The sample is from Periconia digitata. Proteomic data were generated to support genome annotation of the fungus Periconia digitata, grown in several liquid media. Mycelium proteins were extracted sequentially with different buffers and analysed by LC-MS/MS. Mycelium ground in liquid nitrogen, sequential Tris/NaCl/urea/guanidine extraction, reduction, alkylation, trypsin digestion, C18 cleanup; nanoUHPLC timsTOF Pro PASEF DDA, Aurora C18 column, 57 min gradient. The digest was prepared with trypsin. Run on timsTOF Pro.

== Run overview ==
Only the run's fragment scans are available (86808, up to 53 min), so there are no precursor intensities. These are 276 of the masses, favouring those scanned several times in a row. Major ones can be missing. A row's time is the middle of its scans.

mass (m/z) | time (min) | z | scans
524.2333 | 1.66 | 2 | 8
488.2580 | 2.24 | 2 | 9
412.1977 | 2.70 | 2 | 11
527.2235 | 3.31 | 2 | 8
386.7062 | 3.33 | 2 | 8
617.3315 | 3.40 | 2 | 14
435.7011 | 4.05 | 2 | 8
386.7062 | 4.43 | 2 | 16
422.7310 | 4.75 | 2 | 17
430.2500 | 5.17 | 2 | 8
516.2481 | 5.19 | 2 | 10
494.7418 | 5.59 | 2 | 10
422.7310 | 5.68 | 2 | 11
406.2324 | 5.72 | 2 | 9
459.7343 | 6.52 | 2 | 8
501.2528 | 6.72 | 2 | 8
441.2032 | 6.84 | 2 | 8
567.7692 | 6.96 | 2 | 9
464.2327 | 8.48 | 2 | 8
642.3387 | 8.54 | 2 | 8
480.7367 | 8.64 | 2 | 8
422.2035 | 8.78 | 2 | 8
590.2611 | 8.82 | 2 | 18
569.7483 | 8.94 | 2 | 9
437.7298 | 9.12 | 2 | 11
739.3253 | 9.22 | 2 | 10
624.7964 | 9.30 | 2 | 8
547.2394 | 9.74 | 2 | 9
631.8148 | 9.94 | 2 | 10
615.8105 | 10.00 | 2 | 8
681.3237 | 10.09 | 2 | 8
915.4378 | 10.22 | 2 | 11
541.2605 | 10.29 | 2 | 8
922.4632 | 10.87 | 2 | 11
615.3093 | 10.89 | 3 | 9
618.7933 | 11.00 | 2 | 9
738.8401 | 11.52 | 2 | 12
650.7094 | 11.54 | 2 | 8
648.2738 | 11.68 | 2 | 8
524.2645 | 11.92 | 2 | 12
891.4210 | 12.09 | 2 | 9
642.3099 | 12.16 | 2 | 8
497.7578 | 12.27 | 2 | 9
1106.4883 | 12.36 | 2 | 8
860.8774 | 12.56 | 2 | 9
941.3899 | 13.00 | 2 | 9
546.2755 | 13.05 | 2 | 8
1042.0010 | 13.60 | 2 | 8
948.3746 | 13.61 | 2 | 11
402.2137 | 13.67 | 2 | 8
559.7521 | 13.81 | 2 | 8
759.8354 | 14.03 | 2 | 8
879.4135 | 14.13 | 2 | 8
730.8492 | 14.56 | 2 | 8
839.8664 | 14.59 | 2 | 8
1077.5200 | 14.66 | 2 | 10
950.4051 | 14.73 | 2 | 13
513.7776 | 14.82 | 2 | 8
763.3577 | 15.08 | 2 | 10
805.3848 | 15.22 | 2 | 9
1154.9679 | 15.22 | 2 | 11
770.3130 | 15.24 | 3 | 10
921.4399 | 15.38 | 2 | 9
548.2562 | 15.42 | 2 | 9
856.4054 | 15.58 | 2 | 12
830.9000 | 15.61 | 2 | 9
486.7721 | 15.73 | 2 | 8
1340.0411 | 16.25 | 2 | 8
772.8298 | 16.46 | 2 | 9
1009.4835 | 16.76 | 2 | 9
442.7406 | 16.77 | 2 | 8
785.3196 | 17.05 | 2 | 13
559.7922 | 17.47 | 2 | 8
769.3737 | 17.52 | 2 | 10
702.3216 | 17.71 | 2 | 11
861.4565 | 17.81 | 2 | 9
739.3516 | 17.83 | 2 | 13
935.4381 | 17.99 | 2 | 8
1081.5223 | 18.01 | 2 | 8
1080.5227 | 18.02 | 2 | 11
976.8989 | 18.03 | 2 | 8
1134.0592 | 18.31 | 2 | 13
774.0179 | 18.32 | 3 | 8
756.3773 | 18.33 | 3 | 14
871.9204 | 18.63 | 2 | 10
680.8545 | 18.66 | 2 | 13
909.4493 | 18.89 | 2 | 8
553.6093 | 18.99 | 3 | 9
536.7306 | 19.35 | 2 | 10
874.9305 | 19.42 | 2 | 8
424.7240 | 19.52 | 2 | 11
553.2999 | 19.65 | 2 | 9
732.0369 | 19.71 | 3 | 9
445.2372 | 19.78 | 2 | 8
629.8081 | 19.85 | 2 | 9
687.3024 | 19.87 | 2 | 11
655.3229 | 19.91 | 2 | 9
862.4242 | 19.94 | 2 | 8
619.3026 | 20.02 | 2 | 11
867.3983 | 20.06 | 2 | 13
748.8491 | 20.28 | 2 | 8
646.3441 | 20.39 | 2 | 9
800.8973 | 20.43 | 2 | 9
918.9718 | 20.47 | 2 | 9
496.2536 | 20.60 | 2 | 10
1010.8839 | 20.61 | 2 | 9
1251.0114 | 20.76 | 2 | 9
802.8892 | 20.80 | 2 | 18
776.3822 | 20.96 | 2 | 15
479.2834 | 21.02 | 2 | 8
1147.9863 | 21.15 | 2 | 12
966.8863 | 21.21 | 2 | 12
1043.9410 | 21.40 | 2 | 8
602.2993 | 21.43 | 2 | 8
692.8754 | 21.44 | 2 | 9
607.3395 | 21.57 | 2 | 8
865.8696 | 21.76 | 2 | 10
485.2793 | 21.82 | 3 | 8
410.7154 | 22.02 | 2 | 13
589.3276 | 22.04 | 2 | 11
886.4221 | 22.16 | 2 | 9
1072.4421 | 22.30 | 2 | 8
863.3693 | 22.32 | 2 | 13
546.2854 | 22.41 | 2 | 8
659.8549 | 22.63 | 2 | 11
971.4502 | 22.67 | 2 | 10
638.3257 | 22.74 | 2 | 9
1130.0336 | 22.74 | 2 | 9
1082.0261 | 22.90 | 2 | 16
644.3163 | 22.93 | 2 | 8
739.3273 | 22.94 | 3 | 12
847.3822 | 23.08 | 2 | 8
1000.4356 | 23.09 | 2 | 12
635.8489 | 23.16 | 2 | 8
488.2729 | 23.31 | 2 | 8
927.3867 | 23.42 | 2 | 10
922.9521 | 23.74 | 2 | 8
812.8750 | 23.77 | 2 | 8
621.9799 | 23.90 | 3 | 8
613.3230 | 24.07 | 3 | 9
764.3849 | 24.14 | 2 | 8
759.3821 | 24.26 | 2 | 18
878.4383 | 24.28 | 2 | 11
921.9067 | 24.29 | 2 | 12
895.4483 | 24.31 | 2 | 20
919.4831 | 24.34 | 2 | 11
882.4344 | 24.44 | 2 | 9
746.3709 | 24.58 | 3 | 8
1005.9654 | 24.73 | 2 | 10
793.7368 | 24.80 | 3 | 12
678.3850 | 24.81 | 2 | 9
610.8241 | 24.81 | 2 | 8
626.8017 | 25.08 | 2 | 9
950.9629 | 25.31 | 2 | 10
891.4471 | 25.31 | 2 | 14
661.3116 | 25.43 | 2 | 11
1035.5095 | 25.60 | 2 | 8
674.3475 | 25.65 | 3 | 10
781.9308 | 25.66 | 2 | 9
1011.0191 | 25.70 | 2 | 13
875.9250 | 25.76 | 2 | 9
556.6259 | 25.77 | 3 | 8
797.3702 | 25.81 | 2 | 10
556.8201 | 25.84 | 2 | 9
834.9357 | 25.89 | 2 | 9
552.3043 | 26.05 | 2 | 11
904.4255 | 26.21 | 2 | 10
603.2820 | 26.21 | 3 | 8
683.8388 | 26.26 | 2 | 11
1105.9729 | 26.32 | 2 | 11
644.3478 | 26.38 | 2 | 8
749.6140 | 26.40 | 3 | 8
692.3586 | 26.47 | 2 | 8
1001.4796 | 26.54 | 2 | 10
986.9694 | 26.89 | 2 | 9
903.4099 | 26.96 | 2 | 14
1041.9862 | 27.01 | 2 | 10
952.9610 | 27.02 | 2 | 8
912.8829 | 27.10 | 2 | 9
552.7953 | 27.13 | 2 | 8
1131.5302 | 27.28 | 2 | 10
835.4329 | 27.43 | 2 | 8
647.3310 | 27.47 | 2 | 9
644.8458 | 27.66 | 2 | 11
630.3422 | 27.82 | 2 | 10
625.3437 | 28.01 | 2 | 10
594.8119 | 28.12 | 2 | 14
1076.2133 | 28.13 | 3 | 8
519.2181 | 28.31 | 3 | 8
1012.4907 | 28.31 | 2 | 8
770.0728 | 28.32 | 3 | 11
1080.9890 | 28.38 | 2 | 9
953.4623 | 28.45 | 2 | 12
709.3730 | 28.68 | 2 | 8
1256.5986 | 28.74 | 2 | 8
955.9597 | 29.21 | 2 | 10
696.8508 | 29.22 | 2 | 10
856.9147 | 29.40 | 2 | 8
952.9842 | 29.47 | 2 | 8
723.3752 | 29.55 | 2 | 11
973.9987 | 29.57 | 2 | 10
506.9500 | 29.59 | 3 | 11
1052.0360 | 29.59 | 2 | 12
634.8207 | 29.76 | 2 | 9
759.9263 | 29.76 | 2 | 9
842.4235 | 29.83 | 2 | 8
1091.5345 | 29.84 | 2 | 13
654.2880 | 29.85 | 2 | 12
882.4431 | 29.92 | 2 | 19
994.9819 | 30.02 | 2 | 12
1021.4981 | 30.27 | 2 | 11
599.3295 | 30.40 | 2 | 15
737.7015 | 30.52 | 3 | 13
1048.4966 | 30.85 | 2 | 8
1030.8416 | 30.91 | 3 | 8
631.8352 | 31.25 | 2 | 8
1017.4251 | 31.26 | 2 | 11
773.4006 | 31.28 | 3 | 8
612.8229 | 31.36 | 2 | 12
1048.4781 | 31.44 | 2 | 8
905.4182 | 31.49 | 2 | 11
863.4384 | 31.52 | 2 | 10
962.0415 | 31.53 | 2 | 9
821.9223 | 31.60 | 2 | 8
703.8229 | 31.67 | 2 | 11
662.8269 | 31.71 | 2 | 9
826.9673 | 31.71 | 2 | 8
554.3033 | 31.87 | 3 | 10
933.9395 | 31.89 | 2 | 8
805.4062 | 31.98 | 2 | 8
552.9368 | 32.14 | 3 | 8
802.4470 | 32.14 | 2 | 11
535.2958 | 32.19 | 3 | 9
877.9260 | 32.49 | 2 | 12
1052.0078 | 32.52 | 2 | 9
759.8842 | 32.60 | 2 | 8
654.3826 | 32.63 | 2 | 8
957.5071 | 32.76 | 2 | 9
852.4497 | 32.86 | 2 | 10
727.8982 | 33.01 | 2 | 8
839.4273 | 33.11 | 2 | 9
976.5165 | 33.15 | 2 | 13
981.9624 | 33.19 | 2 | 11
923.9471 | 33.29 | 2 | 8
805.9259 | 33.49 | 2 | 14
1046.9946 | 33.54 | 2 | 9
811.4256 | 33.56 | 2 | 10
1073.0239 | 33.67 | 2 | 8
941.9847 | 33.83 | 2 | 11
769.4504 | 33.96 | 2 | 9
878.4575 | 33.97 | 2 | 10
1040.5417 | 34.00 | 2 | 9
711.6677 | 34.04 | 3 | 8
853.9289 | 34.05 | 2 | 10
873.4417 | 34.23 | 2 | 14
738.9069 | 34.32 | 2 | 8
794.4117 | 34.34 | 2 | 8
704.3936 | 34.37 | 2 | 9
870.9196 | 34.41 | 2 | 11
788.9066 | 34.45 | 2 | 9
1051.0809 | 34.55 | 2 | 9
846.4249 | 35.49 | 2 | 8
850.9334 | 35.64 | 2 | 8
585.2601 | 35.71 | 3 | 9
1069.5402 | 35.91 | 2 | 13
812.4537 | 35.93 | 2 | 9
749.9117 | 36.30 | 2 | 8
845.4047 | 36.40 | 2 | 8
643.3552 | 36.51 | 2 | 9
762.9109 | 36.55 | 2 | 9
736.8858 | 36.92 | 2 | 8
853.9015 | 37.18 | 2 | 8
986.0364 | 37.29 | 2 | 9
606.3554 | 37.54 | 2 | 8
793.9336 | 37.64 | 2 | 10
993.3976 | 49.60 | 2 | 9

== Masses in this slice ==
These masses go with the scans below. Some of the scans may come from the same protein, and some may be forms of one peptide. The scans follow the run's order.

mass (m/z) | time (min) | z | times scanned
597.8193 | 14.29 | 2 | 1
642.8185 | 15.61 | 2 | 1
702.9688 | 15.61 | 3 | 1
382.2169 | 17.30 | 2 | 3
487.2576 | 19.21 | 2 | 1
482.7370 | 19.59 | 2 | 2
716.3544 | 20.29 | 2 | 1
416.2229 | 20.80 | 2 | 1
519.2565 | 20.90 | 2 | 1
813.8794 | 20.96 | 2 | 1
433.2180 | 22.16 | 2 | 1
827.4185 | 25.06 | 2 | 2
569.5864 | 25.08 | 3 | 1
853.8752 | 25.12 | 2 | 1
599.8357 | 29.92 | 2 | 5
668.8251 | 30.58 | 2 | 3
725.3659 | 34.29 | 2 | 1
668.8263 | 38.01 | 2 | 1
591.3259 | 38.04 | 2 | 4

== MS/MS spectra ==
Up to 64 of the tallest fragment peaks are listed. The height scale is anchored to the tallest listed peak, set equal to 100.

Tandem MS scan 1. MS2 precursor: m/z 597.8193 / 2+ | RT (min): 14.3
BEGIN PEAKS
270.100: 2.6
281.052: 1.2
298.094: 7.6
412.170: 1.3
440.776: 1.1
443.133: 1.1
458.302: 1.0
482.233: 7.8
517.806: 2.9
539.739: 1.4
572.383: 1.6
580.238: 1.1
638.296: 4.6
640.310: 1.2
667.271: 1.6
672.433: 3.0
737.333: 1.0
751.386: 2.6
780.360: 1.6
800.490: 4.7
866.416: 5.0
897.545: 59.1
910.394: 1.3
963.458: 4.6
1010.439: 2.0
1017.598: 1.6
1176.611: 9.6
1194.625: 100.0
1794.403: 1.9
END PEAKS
Peak labels: 458.302 (y4), 672.433 (y6), 800.490 (y7), 897.545 (y8), 517.806 (y9^2+), 298.094 (b2), 737.333 (b6), 270.100 (a2), 1194.625 (p)
Ranked matches:
- C(cam)HPQTLAVLR (very strong)
Protein: Glycine cleavage system P protein (PDIGIT_LOCUS13125, A0A9W4UR72)
Another precursor seems to contribute: DDPDIYYHR [z=2] - 443.133 (b4), 638.296 (y4), 751.386 (y5), 963.458 (y7)

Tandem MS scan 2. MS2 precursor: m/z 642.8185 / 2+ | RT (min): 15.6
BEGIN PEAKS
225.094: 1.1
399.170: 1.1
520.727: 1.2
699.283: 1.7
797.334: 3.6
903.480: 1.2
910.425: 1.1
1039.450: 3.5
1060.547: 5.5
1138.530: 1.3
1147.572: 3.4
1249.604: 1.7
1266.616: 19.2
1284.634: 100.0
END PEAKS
Peak labels: 1060.547 (y10), 1147.572 (y11), 225.094 (b2), 797.334 (b8), 399.170 (b8^2+), 910.425 (b9), 1039.450 (b10), 1138.530 (b11), 1284.634 (p)
Ranked matches:
- HSSAAEDVLEVK (strong)
Protein: Glycine cleavage system P protein (PDIGIT_LOCUS13125, A0A9W4UR72)

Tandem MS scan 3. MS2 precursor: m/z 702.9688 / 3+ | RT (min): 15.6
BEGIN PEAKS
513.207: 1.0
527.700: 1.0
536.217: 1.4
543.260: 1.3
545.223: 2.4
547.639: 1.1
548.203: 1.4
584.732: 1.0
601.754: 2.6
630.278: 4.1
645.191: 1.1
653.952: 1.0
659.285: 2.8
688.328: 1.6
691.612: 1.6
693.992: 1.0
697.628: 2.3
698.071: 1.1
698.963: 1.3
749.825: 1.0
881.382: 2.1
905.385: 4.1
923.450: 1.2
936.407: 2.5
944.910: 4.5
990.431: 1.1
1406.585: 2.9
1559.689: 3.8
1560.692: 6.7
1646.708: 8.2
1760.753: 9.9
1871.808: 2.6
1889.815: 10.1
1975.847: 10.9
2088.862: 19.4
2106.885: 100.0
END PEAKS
Peak labels: 688.328 (y6), 905.385 (y8), 1559.689 (y14), 1646.708 (y15), 1760.753 (y16), 944.910 (y17^2+), 1975.847 (y18), 659.285 (y18^3+), 548.203 (b5), 545.223 (b10^2+), 601.754 (b11^2+), 630.278 (b12^2+), 1871.808 (y17-NH3), 936.407 (y17-NH3^2+), 536.217 (b10-H2O^2+), 2106.885 (p), 1560.692 (y14 M+1)
Ranked matches:
- MSQNSPGHSYIGC(cam)GYYGTK (very strong)
Protein: Glycine cleavage system P protein (PDIGIT_LOCUS13125, A0A9W4UR72)

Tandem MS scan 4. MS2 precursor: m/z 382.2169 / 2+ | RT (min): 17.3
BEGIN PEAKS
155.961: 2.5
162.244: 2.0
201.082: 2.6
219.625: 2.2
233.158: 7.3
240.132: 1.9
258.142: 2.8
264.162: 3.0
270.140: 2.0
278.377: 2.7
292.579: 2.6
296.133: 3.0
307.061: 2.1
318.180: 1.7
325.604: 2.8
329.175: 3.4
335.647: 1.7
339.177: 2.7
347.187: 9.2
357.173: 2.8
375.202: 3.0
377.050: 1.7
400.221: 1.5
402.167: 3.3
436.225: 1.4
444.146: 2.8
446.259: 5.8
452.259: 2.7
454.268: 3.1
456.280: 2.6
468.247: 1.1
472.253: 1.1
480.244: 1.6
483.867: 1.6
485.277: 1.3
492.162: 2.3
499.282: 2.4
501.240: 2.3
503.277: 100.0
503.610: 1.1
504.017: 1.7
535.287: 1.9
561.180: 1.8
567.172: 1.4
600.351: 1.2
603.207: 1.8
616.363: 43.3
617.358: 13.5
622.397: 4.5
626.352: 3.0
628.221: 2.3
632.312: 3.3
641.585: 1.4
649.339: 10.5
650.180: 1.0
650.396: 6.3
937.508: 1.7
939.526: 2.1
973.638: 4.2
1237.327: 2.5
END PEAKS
Peak labels: 347.187 (y3), 446.259 (y4), 503.277 (y5), 616.363 (y6), 318.180 (b3), 258.142 (y2-H2O), 357.173 (internal GVAE)
Ranked matches:
- FLGVAEK (moderate)
Protein: Glycine cleavage system P protein (PDIGIT_LOCUS13125, A0A9W4UR72), if the peptide is right

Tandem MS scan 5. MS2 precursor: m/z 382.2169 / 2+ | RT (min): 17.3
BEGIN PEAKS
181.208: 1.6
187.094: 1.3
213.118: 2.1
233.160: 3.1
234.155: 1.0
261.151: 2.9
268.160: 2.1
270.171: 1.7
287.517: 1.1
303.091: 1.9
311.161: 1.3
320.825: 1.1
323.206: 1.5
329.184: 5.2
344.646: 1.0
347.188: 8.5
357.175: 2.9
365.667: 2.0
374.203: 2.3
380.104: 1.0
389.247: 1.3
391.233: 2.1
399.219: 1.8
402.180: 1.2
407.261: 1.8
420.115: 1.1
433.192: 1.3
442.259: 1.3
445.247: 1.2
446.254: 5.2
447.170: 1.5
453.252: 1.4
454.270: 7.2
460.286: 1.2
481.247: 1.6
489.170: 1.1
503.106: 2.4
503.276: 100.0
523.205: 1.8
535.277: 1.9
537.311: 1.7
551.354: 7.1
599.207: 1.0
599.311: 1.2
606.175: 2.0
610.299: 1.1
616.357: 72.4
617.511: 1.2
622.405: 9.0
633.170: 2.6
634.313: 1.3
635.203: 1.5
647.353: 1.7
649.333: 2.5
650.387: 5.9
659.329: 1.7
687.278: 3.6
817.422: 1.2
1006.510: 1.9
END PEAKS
Peak labels: 347.188 (y3), 446.254 (y4), 503.276 (y5), 616.357 (y6), 329.184 (y3-H2O), 599.311 (b6-H2O), 357.175 (internal GVAE)
Ranked matches:
- FLGVAEK (very weak)
Protein: Glycine cleavage system P protein (PDIGIT_LOCUS13125, A0A9W4UR72), if the peptide is right

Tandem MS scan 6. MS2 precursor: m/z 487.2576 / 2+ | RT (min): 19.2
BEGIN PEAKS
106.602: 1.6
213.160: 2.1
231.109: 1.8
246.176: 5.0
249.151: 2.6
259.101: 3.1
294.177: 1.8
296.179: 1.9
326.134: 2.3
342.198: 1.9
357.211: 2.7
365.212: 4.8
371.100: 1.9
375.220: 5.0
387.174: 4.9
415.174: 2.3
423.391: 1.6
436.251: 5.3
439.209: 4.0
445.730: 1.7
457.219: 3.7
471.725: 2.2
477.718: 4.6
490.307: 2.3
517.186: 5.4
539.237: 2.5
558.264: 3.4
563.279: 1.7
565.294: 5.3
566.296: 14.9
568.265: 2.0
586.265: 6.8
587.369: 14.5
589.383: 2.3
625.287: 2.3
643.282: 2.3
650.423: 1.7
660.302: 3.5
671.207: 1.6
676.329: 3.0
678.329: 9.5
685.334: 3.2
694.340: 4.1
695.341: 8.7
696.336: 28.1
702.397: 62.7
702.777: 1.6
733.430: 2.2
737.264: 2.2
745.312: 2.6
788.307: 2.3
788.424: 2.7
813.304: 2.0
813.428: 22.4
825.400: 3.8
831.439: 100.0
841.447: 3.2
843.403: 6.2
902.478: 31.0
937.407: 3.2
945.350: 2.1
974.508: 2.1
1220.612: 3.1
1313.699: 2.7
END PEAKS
Peak labels: 246.176 (y2), 375.220 (y3), 587.369 (y5), 702.397 (y6), 831.439 (y7), 902.478 (y8), 357.211 (y3-H2O), 813.428 (y7-H2O), 213.160 (internal VL), 342.198 (internal VLE)
Ranked matches:
- AAEDVLEVK (very strong)
Protein: Glycine cleavage system P protein (PDIGIT_LOCUS13125, A0A9W4UR72)

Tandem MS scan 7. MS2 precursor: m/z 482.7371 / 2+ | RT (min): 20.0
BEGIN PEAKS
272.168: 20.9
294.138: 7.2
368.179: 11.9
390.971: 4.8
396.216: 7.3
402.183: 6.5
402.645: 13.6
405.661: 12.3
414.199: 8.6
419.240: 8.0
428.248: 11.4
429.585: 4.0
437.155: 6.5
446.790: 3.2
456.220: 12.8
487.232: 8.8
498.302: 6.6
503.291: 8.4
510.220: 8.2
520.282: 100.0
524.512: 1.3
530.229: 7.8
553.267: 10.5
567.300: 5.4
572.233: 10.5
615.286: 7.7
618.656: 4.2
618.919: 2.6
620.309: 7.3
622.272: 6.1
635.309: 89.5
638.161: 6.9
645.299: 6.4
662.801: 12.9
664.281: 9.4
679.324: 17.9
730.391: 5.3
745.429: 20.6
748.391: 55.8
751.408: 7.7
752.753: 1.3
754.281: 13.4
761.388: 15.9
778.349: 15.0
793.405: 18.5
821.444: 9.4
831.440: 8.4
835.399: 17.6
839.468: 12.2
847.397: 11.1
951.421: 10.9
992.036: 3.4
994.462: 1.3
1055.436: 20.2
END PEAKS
Peak labels: 272.168 (y2), 419.240 (y3), 520.282 (y4), 635.309 (y5), 748.391 (y6)
Ranked matches:
- ESLDTFPR (very strong)
Protein: Glycine cleavage system P protein (PDIGIT_LOCUS13125, A0A9W4UR72)

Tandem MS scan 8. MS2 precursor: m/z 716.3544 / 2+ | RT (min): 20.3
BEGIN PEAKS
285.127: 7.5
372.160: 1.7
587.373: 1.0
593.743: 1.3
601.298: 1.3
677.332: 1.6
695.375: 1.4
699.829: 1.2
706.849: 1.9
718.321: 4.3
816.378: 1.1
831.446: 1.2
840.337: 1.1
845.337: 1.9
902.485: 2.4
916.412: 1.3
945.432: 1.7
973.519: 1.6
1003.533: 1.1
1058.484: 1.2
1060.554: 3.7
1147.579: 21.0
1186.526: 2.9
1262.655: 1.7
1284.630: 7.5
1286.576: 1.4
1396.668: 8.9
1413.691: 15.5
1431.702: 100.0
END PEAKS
Compared with scan 2, the neutral mass is about 147.07 Da heavier. Shared peaks include that scan's y10 and y11. Shifted by that mass: that scan's b2 to 372.160 (b3 here), b10 to 1186.526 (b11 here).
Peak labels: 587.373 (y5), 831.446 (y7), 902.485 (y8), 973.519 (y9), 1060.554 (y10), 1147.579 (y11), 1284.630 (y12), 372.160 (b3), 845.337 (b8), 1186.526 (b11), 1431.702 (p)
Ranked matches:
- FHSSAAEDVLEVK (very strong)
Protein: Glycine cleavage system P protein (PDIGIT_LOCUS13125, A0A9W4UR72)

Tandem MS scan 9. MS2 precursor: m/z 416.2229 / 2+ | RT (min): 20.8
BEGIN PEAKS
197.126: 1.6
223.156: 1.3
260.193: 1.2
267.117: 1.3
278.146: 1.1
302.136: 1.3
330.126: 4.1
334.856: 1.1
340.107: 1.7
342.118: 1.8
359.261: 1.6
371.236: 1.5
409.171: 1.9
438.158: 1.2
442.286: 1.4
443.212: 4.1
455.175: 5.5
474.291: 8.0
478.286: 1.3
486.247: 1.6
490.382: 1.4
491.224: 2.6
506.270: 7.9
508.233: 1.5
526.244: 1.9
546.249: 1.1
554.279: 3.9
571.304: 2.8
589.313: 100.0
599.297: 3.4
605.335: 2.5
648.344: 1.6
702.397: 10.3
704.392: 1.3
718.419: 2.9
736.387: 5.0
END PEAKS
Peak labels: 260.193 (y2), 359.261 (y3), 474.291 (y4), 589.313 (y5), 702.397 (y6), 571.304 (y5-H2O), 455.175 (b4-H2O), 330.126 (internal DDV), 443.212 (internal IDDV)
Ranked matches:
- EIDDVLK (very strong)
Protein: Glycine cleavage system P protein (PDIGIT_LOCUS13125, A0A9W4UR72)

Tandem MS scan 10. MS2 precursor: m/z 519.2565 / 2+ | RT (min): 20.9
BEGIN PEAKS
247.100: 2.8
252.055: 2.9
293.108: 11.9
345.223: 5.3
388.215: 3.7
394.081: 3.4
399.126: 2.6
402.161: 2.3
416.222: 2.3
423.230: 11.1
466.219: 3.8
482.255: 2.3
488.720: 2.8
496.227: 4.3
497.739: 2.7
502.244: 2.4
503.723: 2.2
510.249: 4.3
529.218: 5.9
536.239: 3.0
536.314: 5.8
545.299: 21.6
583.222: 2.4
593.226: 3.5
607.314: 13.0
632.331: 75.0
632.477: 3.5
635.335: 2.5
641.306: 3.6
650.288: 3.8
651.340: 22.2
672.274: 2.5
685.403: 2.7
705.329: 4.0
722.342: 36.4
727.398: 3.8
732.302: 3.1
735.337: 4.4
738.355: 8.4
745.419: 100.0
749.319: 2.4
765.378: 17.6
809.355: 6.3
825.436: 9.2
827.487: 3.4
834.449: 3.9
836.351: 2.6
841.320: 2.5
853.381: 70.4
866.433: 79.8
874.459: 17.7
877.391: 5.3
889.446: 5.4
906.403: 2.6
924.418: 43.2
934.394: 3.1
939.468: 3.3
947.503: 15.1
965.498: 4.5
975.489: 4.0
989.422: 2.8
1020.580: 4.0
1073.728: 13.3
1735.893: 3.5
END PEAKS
Peak labels: 345.223 (y3), 545.299 (y5), 632.331 (y6), 745.419 (y7), 874.459 (y8), 293.108 (b2), 727.398 (y7-H2O), 510.249 (p-H2O^2+)
Ranked matches:
- YEISAEGIR (moderate)
Protein: Aldose 1-epimerase (PDIGIT_LOCUS3608, A0A9W4U6Y6), if the peptide is right

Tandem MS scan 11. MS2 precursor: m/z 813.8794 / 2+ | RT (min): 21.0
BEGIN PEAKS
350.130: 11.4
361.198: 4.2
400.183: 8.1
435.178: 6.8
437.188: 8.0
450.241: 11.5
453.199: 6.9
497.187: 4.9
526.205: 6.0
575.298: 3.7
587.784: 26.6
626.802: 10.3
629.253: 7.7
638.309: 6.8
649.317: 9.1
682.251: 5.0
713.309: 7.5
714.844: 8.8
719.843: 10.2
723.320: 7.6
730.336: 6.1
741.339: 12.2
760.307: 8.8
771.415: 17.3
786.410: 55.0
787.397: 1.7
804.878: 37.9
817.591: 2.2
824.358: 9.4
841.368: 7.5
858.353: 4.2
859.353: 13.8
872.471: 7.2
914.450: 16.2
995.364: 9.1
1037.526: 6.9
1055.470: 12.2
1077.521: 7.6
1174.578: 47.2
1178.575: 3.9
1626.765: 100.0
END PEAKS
Peak labels: 786.410 (y7), 914.450 (y8), 1077.521 (y9), 1174.578 (y10), 587.784 (y10^2+), 638.309 (y11^2+), 719.843 (y12^2+), 453.199 (b4), 713.309 (b6), 841.368 (b7), 435.178 (b4-H2O), 824.358 (b7-NH3), 804.878 (p-H2O^2+), 1626.765 (p)
Ranked matches:
- TSYTPYQPEISQGR (strong)
Protein: Glycine cleavage system P protein (PDIGIT_LOCUS13125, A0A9W4UR72)

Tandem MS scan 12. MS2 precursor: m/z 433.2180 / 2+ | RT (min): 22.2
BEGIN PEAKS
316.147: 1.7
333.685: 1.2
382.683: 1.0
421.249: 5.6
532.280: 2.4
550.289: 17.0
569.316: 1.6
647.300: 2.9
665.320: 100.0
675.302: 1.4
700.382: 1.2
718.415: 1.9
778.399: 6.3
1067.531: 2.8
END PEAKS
Peak labels: 421.249 (y3), 550.289 (y4), 665.320 (y5), 778.399 (y6), 316.147 (b3), 532.280 (y4-H2O), 647.300 (y5-H2O)
Ranked matches:
- SLDEFVR (strong)
Protein: Glycine cleavage system P protein (PDIGIT_LOCUS13125, A0A9W4UR72)

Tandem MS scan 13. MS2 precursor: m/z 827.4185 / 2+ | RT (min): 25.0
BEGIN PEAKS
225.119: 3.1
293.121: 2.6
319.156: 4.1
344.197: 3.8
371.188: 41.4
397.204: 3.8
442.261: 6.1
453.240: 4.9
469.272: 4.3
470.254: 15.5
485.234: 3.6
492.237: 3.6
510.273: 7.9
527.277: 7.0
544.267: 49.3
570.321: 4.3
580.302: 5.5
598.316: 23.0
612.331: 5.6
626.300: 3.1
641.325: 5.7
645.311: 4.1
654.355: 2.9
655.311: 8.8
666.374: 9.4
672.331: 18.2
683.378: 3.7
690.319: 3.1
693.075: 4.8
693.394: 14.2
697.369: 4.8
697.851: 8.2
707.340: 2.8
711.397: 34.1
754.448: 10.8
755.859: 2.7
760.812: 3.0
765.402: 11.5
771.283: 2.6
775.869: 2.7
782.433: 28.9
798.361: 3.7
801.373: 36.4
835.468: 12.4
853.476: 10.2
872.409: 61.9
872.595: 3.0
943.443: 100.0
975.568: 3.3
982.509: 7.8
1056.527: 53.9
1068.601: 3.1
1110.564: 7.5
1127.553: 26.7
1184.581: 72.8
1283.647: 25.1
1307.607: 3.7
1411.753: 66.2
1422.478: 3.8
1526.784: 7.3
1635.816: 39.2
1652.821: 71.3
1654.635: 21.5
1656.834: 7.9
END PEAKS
Peak labels: 319.156 (y3), 544.267 (y5), 672.331 (y6), 801.373 (y7), 872.409 (y8), 943.443 (y9), 1056.527 (y10), 1127.553 (y11), 1184.581 (y12), 1283.647 (y13), 371.188 (b3), 470.254 (b4), 527.277 (b5), 598.316 (b6), 711.397 (b7), 782.433 (b8), 853.476 (b9), 982.509 (b10), 1110.564 (b11), 655.311 (y6-NH3), 697.369 (y14-H2O^2+), 697.851 (y14-NH3^2+), 225.119 (b2-H2O), 453.240 (b4-NH3), 580.302 (b6-H2O), 693.394 (b7-H2O), 765.402 (b8-NH3), 835.468 (b9-H2O), 442.261 (a4), 570.321 (a6)
Ranked matches:
- ELQVGALAAEQPQGDK (very strong)
Protein: Glycine cleavage system P protein (PDIGIT_LOCUS13125, A0A9W4UR72)

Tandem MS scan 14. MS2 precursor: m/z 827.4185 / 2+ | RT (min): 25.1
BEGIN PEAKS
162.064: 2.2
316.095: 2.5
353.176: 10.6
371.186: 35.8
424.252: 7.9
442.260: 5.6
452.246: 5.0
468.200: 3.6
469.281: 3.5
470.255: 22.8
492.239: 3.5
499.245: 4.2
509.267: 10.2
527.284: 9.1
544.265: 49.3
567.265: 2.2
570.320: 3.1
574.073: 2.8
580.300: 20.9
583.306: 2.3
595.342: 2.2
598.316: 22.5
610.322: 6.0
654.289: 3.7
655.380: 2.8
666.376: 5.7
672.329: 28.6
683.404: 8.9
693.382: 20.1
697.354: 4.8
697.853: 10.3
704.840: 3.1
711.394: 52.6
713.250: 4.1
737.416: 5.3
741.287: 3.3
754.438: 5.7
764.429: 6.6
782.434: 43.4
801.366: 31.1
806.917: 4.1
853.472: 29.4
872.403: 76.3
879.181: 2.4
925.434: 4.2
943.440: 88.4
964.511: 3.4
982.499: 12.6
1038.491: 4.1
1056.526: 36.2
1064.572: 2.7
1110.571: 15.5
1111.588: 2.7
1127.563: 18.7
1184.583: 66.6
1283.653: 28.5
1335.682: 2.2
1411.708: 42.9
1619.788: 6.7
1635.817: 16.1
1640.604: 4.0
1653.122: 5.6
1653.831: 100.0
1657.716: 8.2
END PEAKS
Same precursor as scan 13 and at about the same time. Recurring here: scan 13's y6, y7, y8, y9, y10, y11, y12 and y13.
Peak labels: 544.265 (y5), 672.329 (y6), 801.366 (y7), 872.403 (y8), 943.440 (y9), 1056.526 (y10), 1127.563 (y11), 1184.583 (y12), 1283.653 (y13), 1411.708 (y14), 371.186 (b3), 470.255 (b4), 527.284 (b5), 598.316 (b6), 711.394 (b7), 782.434 (b8), 853.472 (b9), 1110.571 (b11), 1335.682 (b13), 925.434 (y9-H2O), 697.354 (y14-H2O^2+), 697.853 (y14-NH3^2+), 353.176 (b3-H2O), 452.246 (b4-H2O), 509.267 (b5-H2O), 580.300 (b6-H2O), 693.382 (b7-H2O), 764.429 (b8-H2O), 964.511 (b10-H2O), 442.260 (a4), 570.320 (a6), 683.404 (a7), 754.438 (a8), 1653.831 (p)
Ranked matches:
- ELQVGALAAEQPQGDK (very strong)
Protein: Glycine cleavage system P protein (PDIGIT_LOCUS13125, A0A9W4UR72)

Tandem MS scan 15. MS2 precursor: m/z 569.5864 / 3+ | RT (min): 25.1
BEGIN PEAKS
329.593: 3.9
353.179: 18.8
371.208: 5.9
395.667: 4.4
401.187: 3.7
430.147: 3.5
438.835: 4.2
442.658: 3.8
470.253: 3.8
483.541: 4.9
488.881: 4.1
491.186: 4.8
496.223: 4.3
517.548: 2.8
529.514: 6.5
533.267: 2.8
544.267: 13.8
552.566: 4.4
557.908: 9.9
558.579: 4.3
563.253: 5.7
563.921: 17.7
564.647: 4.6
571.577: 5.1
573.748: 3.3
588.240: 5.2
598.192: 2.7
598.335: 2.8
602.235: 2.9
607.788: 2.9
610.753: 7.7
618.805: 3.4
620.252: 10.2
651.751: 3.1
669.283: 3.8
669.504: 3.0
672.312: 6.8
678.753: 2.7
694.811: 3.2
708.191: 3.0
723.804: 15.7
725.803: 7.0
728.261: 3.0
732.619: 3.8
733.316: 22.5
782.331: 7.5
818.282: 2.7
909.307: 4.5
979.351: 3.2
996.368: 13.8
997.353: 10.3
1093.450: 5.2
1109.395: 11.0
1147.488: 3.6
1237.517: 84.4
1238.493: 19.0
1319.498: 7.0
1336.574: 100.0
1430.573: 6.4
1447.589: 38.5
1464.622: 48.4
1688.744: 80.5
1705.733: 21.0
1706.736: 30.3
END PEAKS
Peak labels: no ion series assigned
Ranked matches: none found

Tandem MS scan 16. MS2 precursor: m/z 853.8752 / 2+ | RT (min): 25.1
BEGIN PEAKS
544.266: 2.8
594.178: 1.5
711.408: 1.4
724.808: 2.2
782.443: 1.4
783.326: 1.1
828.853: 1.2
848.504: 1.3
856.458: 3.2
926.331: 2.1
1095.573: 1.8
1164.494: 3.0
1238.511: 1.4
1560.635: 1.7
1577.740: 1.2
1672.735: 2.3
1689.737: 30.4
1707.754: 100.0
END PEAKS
Peak labels: 544.266 (y5), 1577.740 (y15), 711.408 (b7), 782.443 (b8), 1560.635 (b15)
Ranked matches:
- ELQVGALAAEQPQGDK with an iron(III) ion in place of three protons (+52.911 Da); the site is not settled (weak)
Protein: Glycine cleavage system P protein (PDIGIT_LOCUS13125, A0A9W4UR72), if the peptide is right

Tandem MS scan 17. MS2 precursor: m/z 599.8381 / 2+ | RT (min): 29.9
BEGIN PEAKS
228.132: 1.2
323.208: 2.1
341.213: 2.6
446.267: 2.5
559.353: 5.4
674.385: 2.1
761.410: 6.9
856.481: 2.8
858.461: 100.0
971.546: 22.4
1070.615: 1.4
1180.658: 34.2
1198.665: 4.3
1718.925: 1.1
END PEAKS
Peak labels: 446.267 (y4), 559.353 (y5), 674.385 (y6), 761.410 (y7), 858.461 (y8), 971.546 (y9), 1070.615 (y10), 228.132 (b2), 341.213 (b3), 323.208 (b3-H2O), 1198.665 (p)
Ranked matches:
- QVIPSDILSAR (very strong)
Protein: Glycine cleavage system P protein (PDIGIT_LOCUS13125, A0A9W4UR72)

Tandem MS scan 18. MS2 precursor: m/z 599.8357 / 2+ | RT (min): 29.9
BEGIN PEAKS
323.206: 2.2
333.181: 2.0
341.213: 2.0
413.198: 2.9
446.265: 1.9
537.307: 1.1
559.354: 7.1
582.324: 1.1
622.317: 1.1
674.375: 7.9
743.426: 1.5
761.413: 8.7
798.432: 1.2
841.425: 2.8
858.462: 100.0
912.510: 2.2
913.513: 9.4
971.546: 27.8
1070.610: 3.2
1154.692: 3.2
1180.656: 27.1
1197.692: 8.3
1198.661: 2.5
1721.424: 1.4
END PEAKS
Same precursor as scan 17 and at about the same time. Shared peaks include scan 17's b3, y4, y5, y6, y7, y8, y9 and y10.
Peak labels: 333.181 (y3), 446.265 (y4), 559.354 (y5), 674.375 (y6), 761.413 (y7), 858.462 (y8), 971.546 (y9), 1070.610 (y10), 341.213 (b3), 841.425 (y8-NH3), 323.206 (b3-H2O), 622.317 (b6-H2O), 1198.661 (p), 413.198 (internal IPSD)
Ranked matches:
- QVIPSDILSAR (very strong)
Protein: Glycine cleavage system P protein (PDIGIT_LOCUS13125, A0A9W4UR72)

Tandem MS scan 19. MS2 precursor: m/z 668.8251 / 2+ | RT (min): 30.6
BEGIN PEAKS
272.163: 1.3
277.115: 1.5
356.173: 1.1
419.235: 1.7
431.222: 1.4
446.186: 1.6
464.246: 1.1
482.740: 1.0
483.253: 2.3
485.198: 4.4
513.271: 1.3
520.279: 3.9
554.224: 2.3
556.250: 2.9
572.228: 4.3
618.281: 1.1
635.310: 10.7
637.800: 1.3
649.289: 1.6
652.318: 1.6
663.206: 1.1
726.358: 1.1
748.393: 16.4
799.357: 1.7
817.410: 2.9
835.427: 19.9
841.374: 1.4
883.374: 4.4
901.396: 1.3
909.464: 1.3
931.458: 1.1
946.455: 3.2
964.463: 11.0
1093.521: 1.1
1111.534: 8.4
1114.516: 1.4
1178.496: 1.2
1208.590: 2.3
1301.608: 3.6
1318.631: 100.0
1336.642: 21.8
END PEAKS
Compared with scan 7, the neutral mass is about 372.18 Da heavier. Recurring here: that scan's y3, y4, y5 and y6.
Peak labels: 419.235 (y3), 520.279 (y4), 635.310 (y5), 748.393 (y6), 835.427 (y7), 964.463 (y8), 482.740 (y8^2+), 1111.534 (y9), 1208.590 (y10), 618.281 (y5-NH3), 817.410 (y7-H2O), 946.455 (y8-H2O), 1093.521 (y9-H2O), 485.198 (b4-NH3), 572.228 (b5-NH3), 799.357 (b7-H2O), 901.396 (b8-NH3), 1336.642 (p)
Ranked matches:
- QPFESLDTFPR (very strong)
Protein: Glycine cleavage system P protein (PDIGIT_LOCUS13125, A0A9W4UR72)

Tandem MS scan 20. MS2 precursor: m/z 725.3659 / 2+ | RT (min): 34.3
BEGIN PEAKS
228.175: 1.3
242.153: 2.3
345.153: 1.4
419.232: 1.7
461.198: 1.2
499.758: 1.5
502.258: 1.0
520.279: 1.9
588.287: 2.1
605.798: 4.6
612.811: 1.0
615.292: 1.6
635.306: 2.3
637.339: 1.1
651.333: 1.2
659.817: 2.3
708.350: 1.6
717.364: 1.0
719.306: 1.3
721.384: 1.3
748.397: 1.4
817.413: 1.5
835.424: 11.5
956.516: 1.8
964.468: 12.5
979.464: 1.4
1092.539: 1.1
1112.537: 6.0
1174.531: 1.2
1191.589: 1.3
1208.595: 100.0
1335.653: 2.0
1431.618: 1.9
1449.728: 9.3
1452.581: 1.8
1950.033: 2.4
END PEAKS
Relative to scan 19, this peptide measures about 113.08 Da heavier. The peaks in common include scan 19's y3, y4, y5, y6, y7, y8 and y10.
Peak labels: 419.232 (y3), 520.279 (y4), 635.306 (y5), 748.397 (y6), 835.424 (y7), 964.468 (y8), 1208.595 (y10), 242.153 (b2), 817.413 (y7-H2O), 1191.589 (y10-NH3), 659.817 (y11-H2O^2+), 1449.728 (p), 461.198 (internal PFES)
Ranked matches:
- IQPFESLDTFPR (very strong)
Protein: Glycine cleavage system P protein (PDIGIT_LOCUS13125, A0A9W4UR72)

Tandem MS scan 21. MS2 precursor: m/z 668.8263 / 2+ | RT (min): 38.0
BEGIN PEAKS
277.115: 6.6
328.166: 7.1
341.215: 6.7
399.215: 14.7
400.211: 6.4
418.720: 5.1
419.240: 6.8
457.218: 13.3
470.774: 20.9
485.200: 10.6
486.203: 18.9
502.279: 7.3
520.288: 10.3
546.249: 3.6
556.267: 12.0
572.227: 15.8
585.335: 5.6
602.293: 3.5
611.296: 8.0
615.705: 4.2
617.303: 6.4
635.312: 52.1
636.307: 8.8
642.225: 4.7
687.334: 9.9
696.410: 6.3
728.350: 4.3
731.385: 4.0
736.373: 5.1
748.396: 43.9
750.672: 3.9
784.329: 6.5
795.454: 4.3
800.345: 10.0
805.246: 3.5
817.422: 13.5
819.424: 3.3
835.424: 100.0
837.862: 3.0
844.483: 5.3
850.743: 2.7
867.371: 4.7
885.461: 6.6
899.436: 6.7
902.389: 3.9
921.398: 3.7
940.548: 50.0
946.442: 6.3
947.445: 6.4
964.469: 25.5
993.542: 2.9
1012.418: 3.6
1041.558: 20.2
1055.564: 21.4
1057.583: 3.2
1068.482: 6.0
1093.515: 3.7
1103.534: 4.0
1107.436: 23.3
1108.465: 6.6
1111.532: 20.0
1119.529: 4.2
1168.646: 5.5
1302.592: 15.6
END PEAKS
Same precursor as scan 19, but 7 min later. The peaks in common include scan 19's y3, y4, y5, y6, y7, y8 and y9.
Peak labels: 419.240 (y3), 520.288 (y4), 635.312 (y5), 748.396 (y6), 835.424 (y7), 964.469 (y8), 1111.532 (y9), 556.267 (y9^2+), 502.279 (y4-H2O), 617.303 (y5-H2O), 731.385 (y6-NH3), 817.422 (y7-H2O), 947.445 (y8-NH3), 1093.515 (y9-H2O), 485.200 (b4-NH3), 572.227 (b5-NH3), 800.345 (b7-NH3), 277.115 (internal FE)
Ranked matches:
- QPFESLDTFPR (very strong)
Protein: Glycine cleavage system P protein (PDIGIT_LOCUS13125, A0A9W4UR72)

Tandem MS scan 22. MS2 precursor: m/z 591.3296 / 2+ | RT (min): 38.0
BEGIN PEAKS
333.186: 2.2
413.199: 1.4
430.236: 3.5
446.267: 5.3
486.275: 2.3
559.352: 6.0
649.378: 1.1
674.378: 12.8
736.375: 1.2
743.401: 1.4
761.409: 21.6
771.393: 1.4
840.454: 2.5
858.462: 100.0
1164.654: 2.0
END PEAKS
Relative to scan 18, the neutral mass is about 17.01 Da lighter. Shared peaks include scan 18's y3, y4, y5, y6, y7 and y8.
Peak labels: 333.186 (y3), 446.267 (y4), 559.352 (y5), 674.378 (y6), 761.409 (y7), 858.462 (y8), 486.275 (y9^2+), 736.375 (b7), 743.401 (y7-H2O), 840.454 (y8-H2O), 413.199 (internal IPSD)
Ranked matches:
- (pyro)-QVIPSDILSAR (very strong)
Protein: Glycine cleavage system P protein (PDIGIT_LOCUS13125, A0A9W4UR72)

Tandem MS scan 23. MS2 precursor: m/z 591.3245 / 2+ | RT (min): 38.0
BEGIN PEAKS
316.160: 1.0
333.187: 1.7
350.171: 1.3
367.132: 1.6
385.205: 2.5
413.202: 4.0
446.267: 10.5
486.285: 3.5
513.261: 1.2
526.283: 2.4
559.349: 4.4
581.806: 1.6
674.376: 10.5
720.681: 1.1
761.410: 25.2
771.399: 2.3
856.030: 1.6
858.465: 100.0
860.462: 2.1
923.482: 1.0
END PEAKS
Same precursor as scan 22 and at about the same time. The peaks in common include scan 22's y3, y4, y5, y6, y7, y8 and y9^2+.
Peak labels: 333.187 (y3), 446.267 (y4), 559.349 (y5), 674.376 (y6), 761.410 (y7), 858.465 (y8), 486.285 (y9^2+), 316.160 (y3-NH3), 413.202 (internal IPSD), 526.283 (internal PSDIL)
Ranked matches:
- (pyro)-QVIPSDILSAR (very strong)
Protein: Glycine cleavage system P protein (PDIGIT_LOCUS13125, A0A9W4UR72)

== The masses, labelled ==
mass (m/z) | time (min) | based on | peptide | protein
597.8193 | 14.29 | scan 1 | C(cam)HPQTLAVLR | Glycine cleavage system P protein (A0A9W4UR72)
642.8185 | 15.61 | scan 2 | HSSAAEDVLEVK | Glycine cleavage system P protein (A0A9W4UR72)
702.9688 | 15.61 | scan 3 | MSQNSPGHSYIGC(cam)GYYGTK | Glycine cleavage system P protein (A0A9W4UR72)
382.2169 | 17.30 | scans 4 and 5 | FLGVAEK (uncertain) | Glycine cleavage system P protein (A0A9W4UR72), if the peptide is right
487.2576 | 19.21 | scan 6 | AAEDVLEVK | Glycine cleavage system P protein (A0A9W4UR72)
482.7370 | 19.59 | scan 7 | ESLDTFPR | Glycine cleavage system P protein (A0A9W4UR72)
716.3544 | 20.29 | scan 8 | FHSSAAEDVLEVK | Glycine cleavage system P protein (A0A9W4UR72)
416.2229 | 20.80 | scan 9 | EIDDVLK | Glycine cleavage system P protein (A0A9W4UR72)
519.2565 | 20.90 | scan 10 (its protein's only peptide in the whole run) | YEISAEGIR (uncertain) | Aldose 1-epimerase (A0A9W4U6Y6), if the peptide is right (rests on one peptide)
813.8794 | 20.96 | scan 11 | TSYTPYQPEISQGR | Glycine cleavage system P protein (A0A9W4UR72)
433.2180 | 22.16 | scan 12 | SLDEFVR | Glycine cleavage system P protein (A0A9W4UR72)
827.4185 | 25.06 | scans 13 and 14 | ELQVGALAAEQPQGDK | Glycine cleavage system P protein (A0A9W4UR72)
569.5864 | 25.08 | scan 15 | unknown | -
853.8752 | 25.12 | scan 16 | ELQVGALAAEQPQGDK + an iron(III) ion in place of three protons (+52.911 Da) (site open) (only a guess) | Glycine cleavage system P protein (A0A9W4UR72), if the peptide is right
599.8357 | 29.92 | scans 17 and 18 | QVIPSDILSAR | Glycine cleavage system P protein (A0A9W4UR72)
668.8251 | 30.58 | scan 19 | QPFESLDTFPR | Glycine cleavage system P protein (A0A9W4UR72)
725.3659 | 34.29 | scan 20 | IQPFESLDTFPR | Glycine cleavage system P protein (A0A9W4UR72)
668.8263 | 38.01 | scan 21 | QPFESLDTFPR | Glycine cleavage system P protein (A0A9W4UR72)
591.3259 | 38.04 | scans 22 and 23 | (pyro)-QVIPSDILSAR | Glycine cleavage system P protein (A0A9W4UR72)

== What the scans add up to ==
- Scans 1, 2, 3, 6, 7, 8, 9, 11, 12, 13, 14, 17, 18, 19, 20, 21, 22 and 23: 13 peptides of Glycine cleavage system P protein (PDIGIT_LOCUS13125, A0A9W4UR72). These scans cover residues 60-72, 79-90, 113-146, 163-181, 198-211, 271-280 and 291-297 of its 1076 residues. Scans 4, 5 and 16 may belong here too.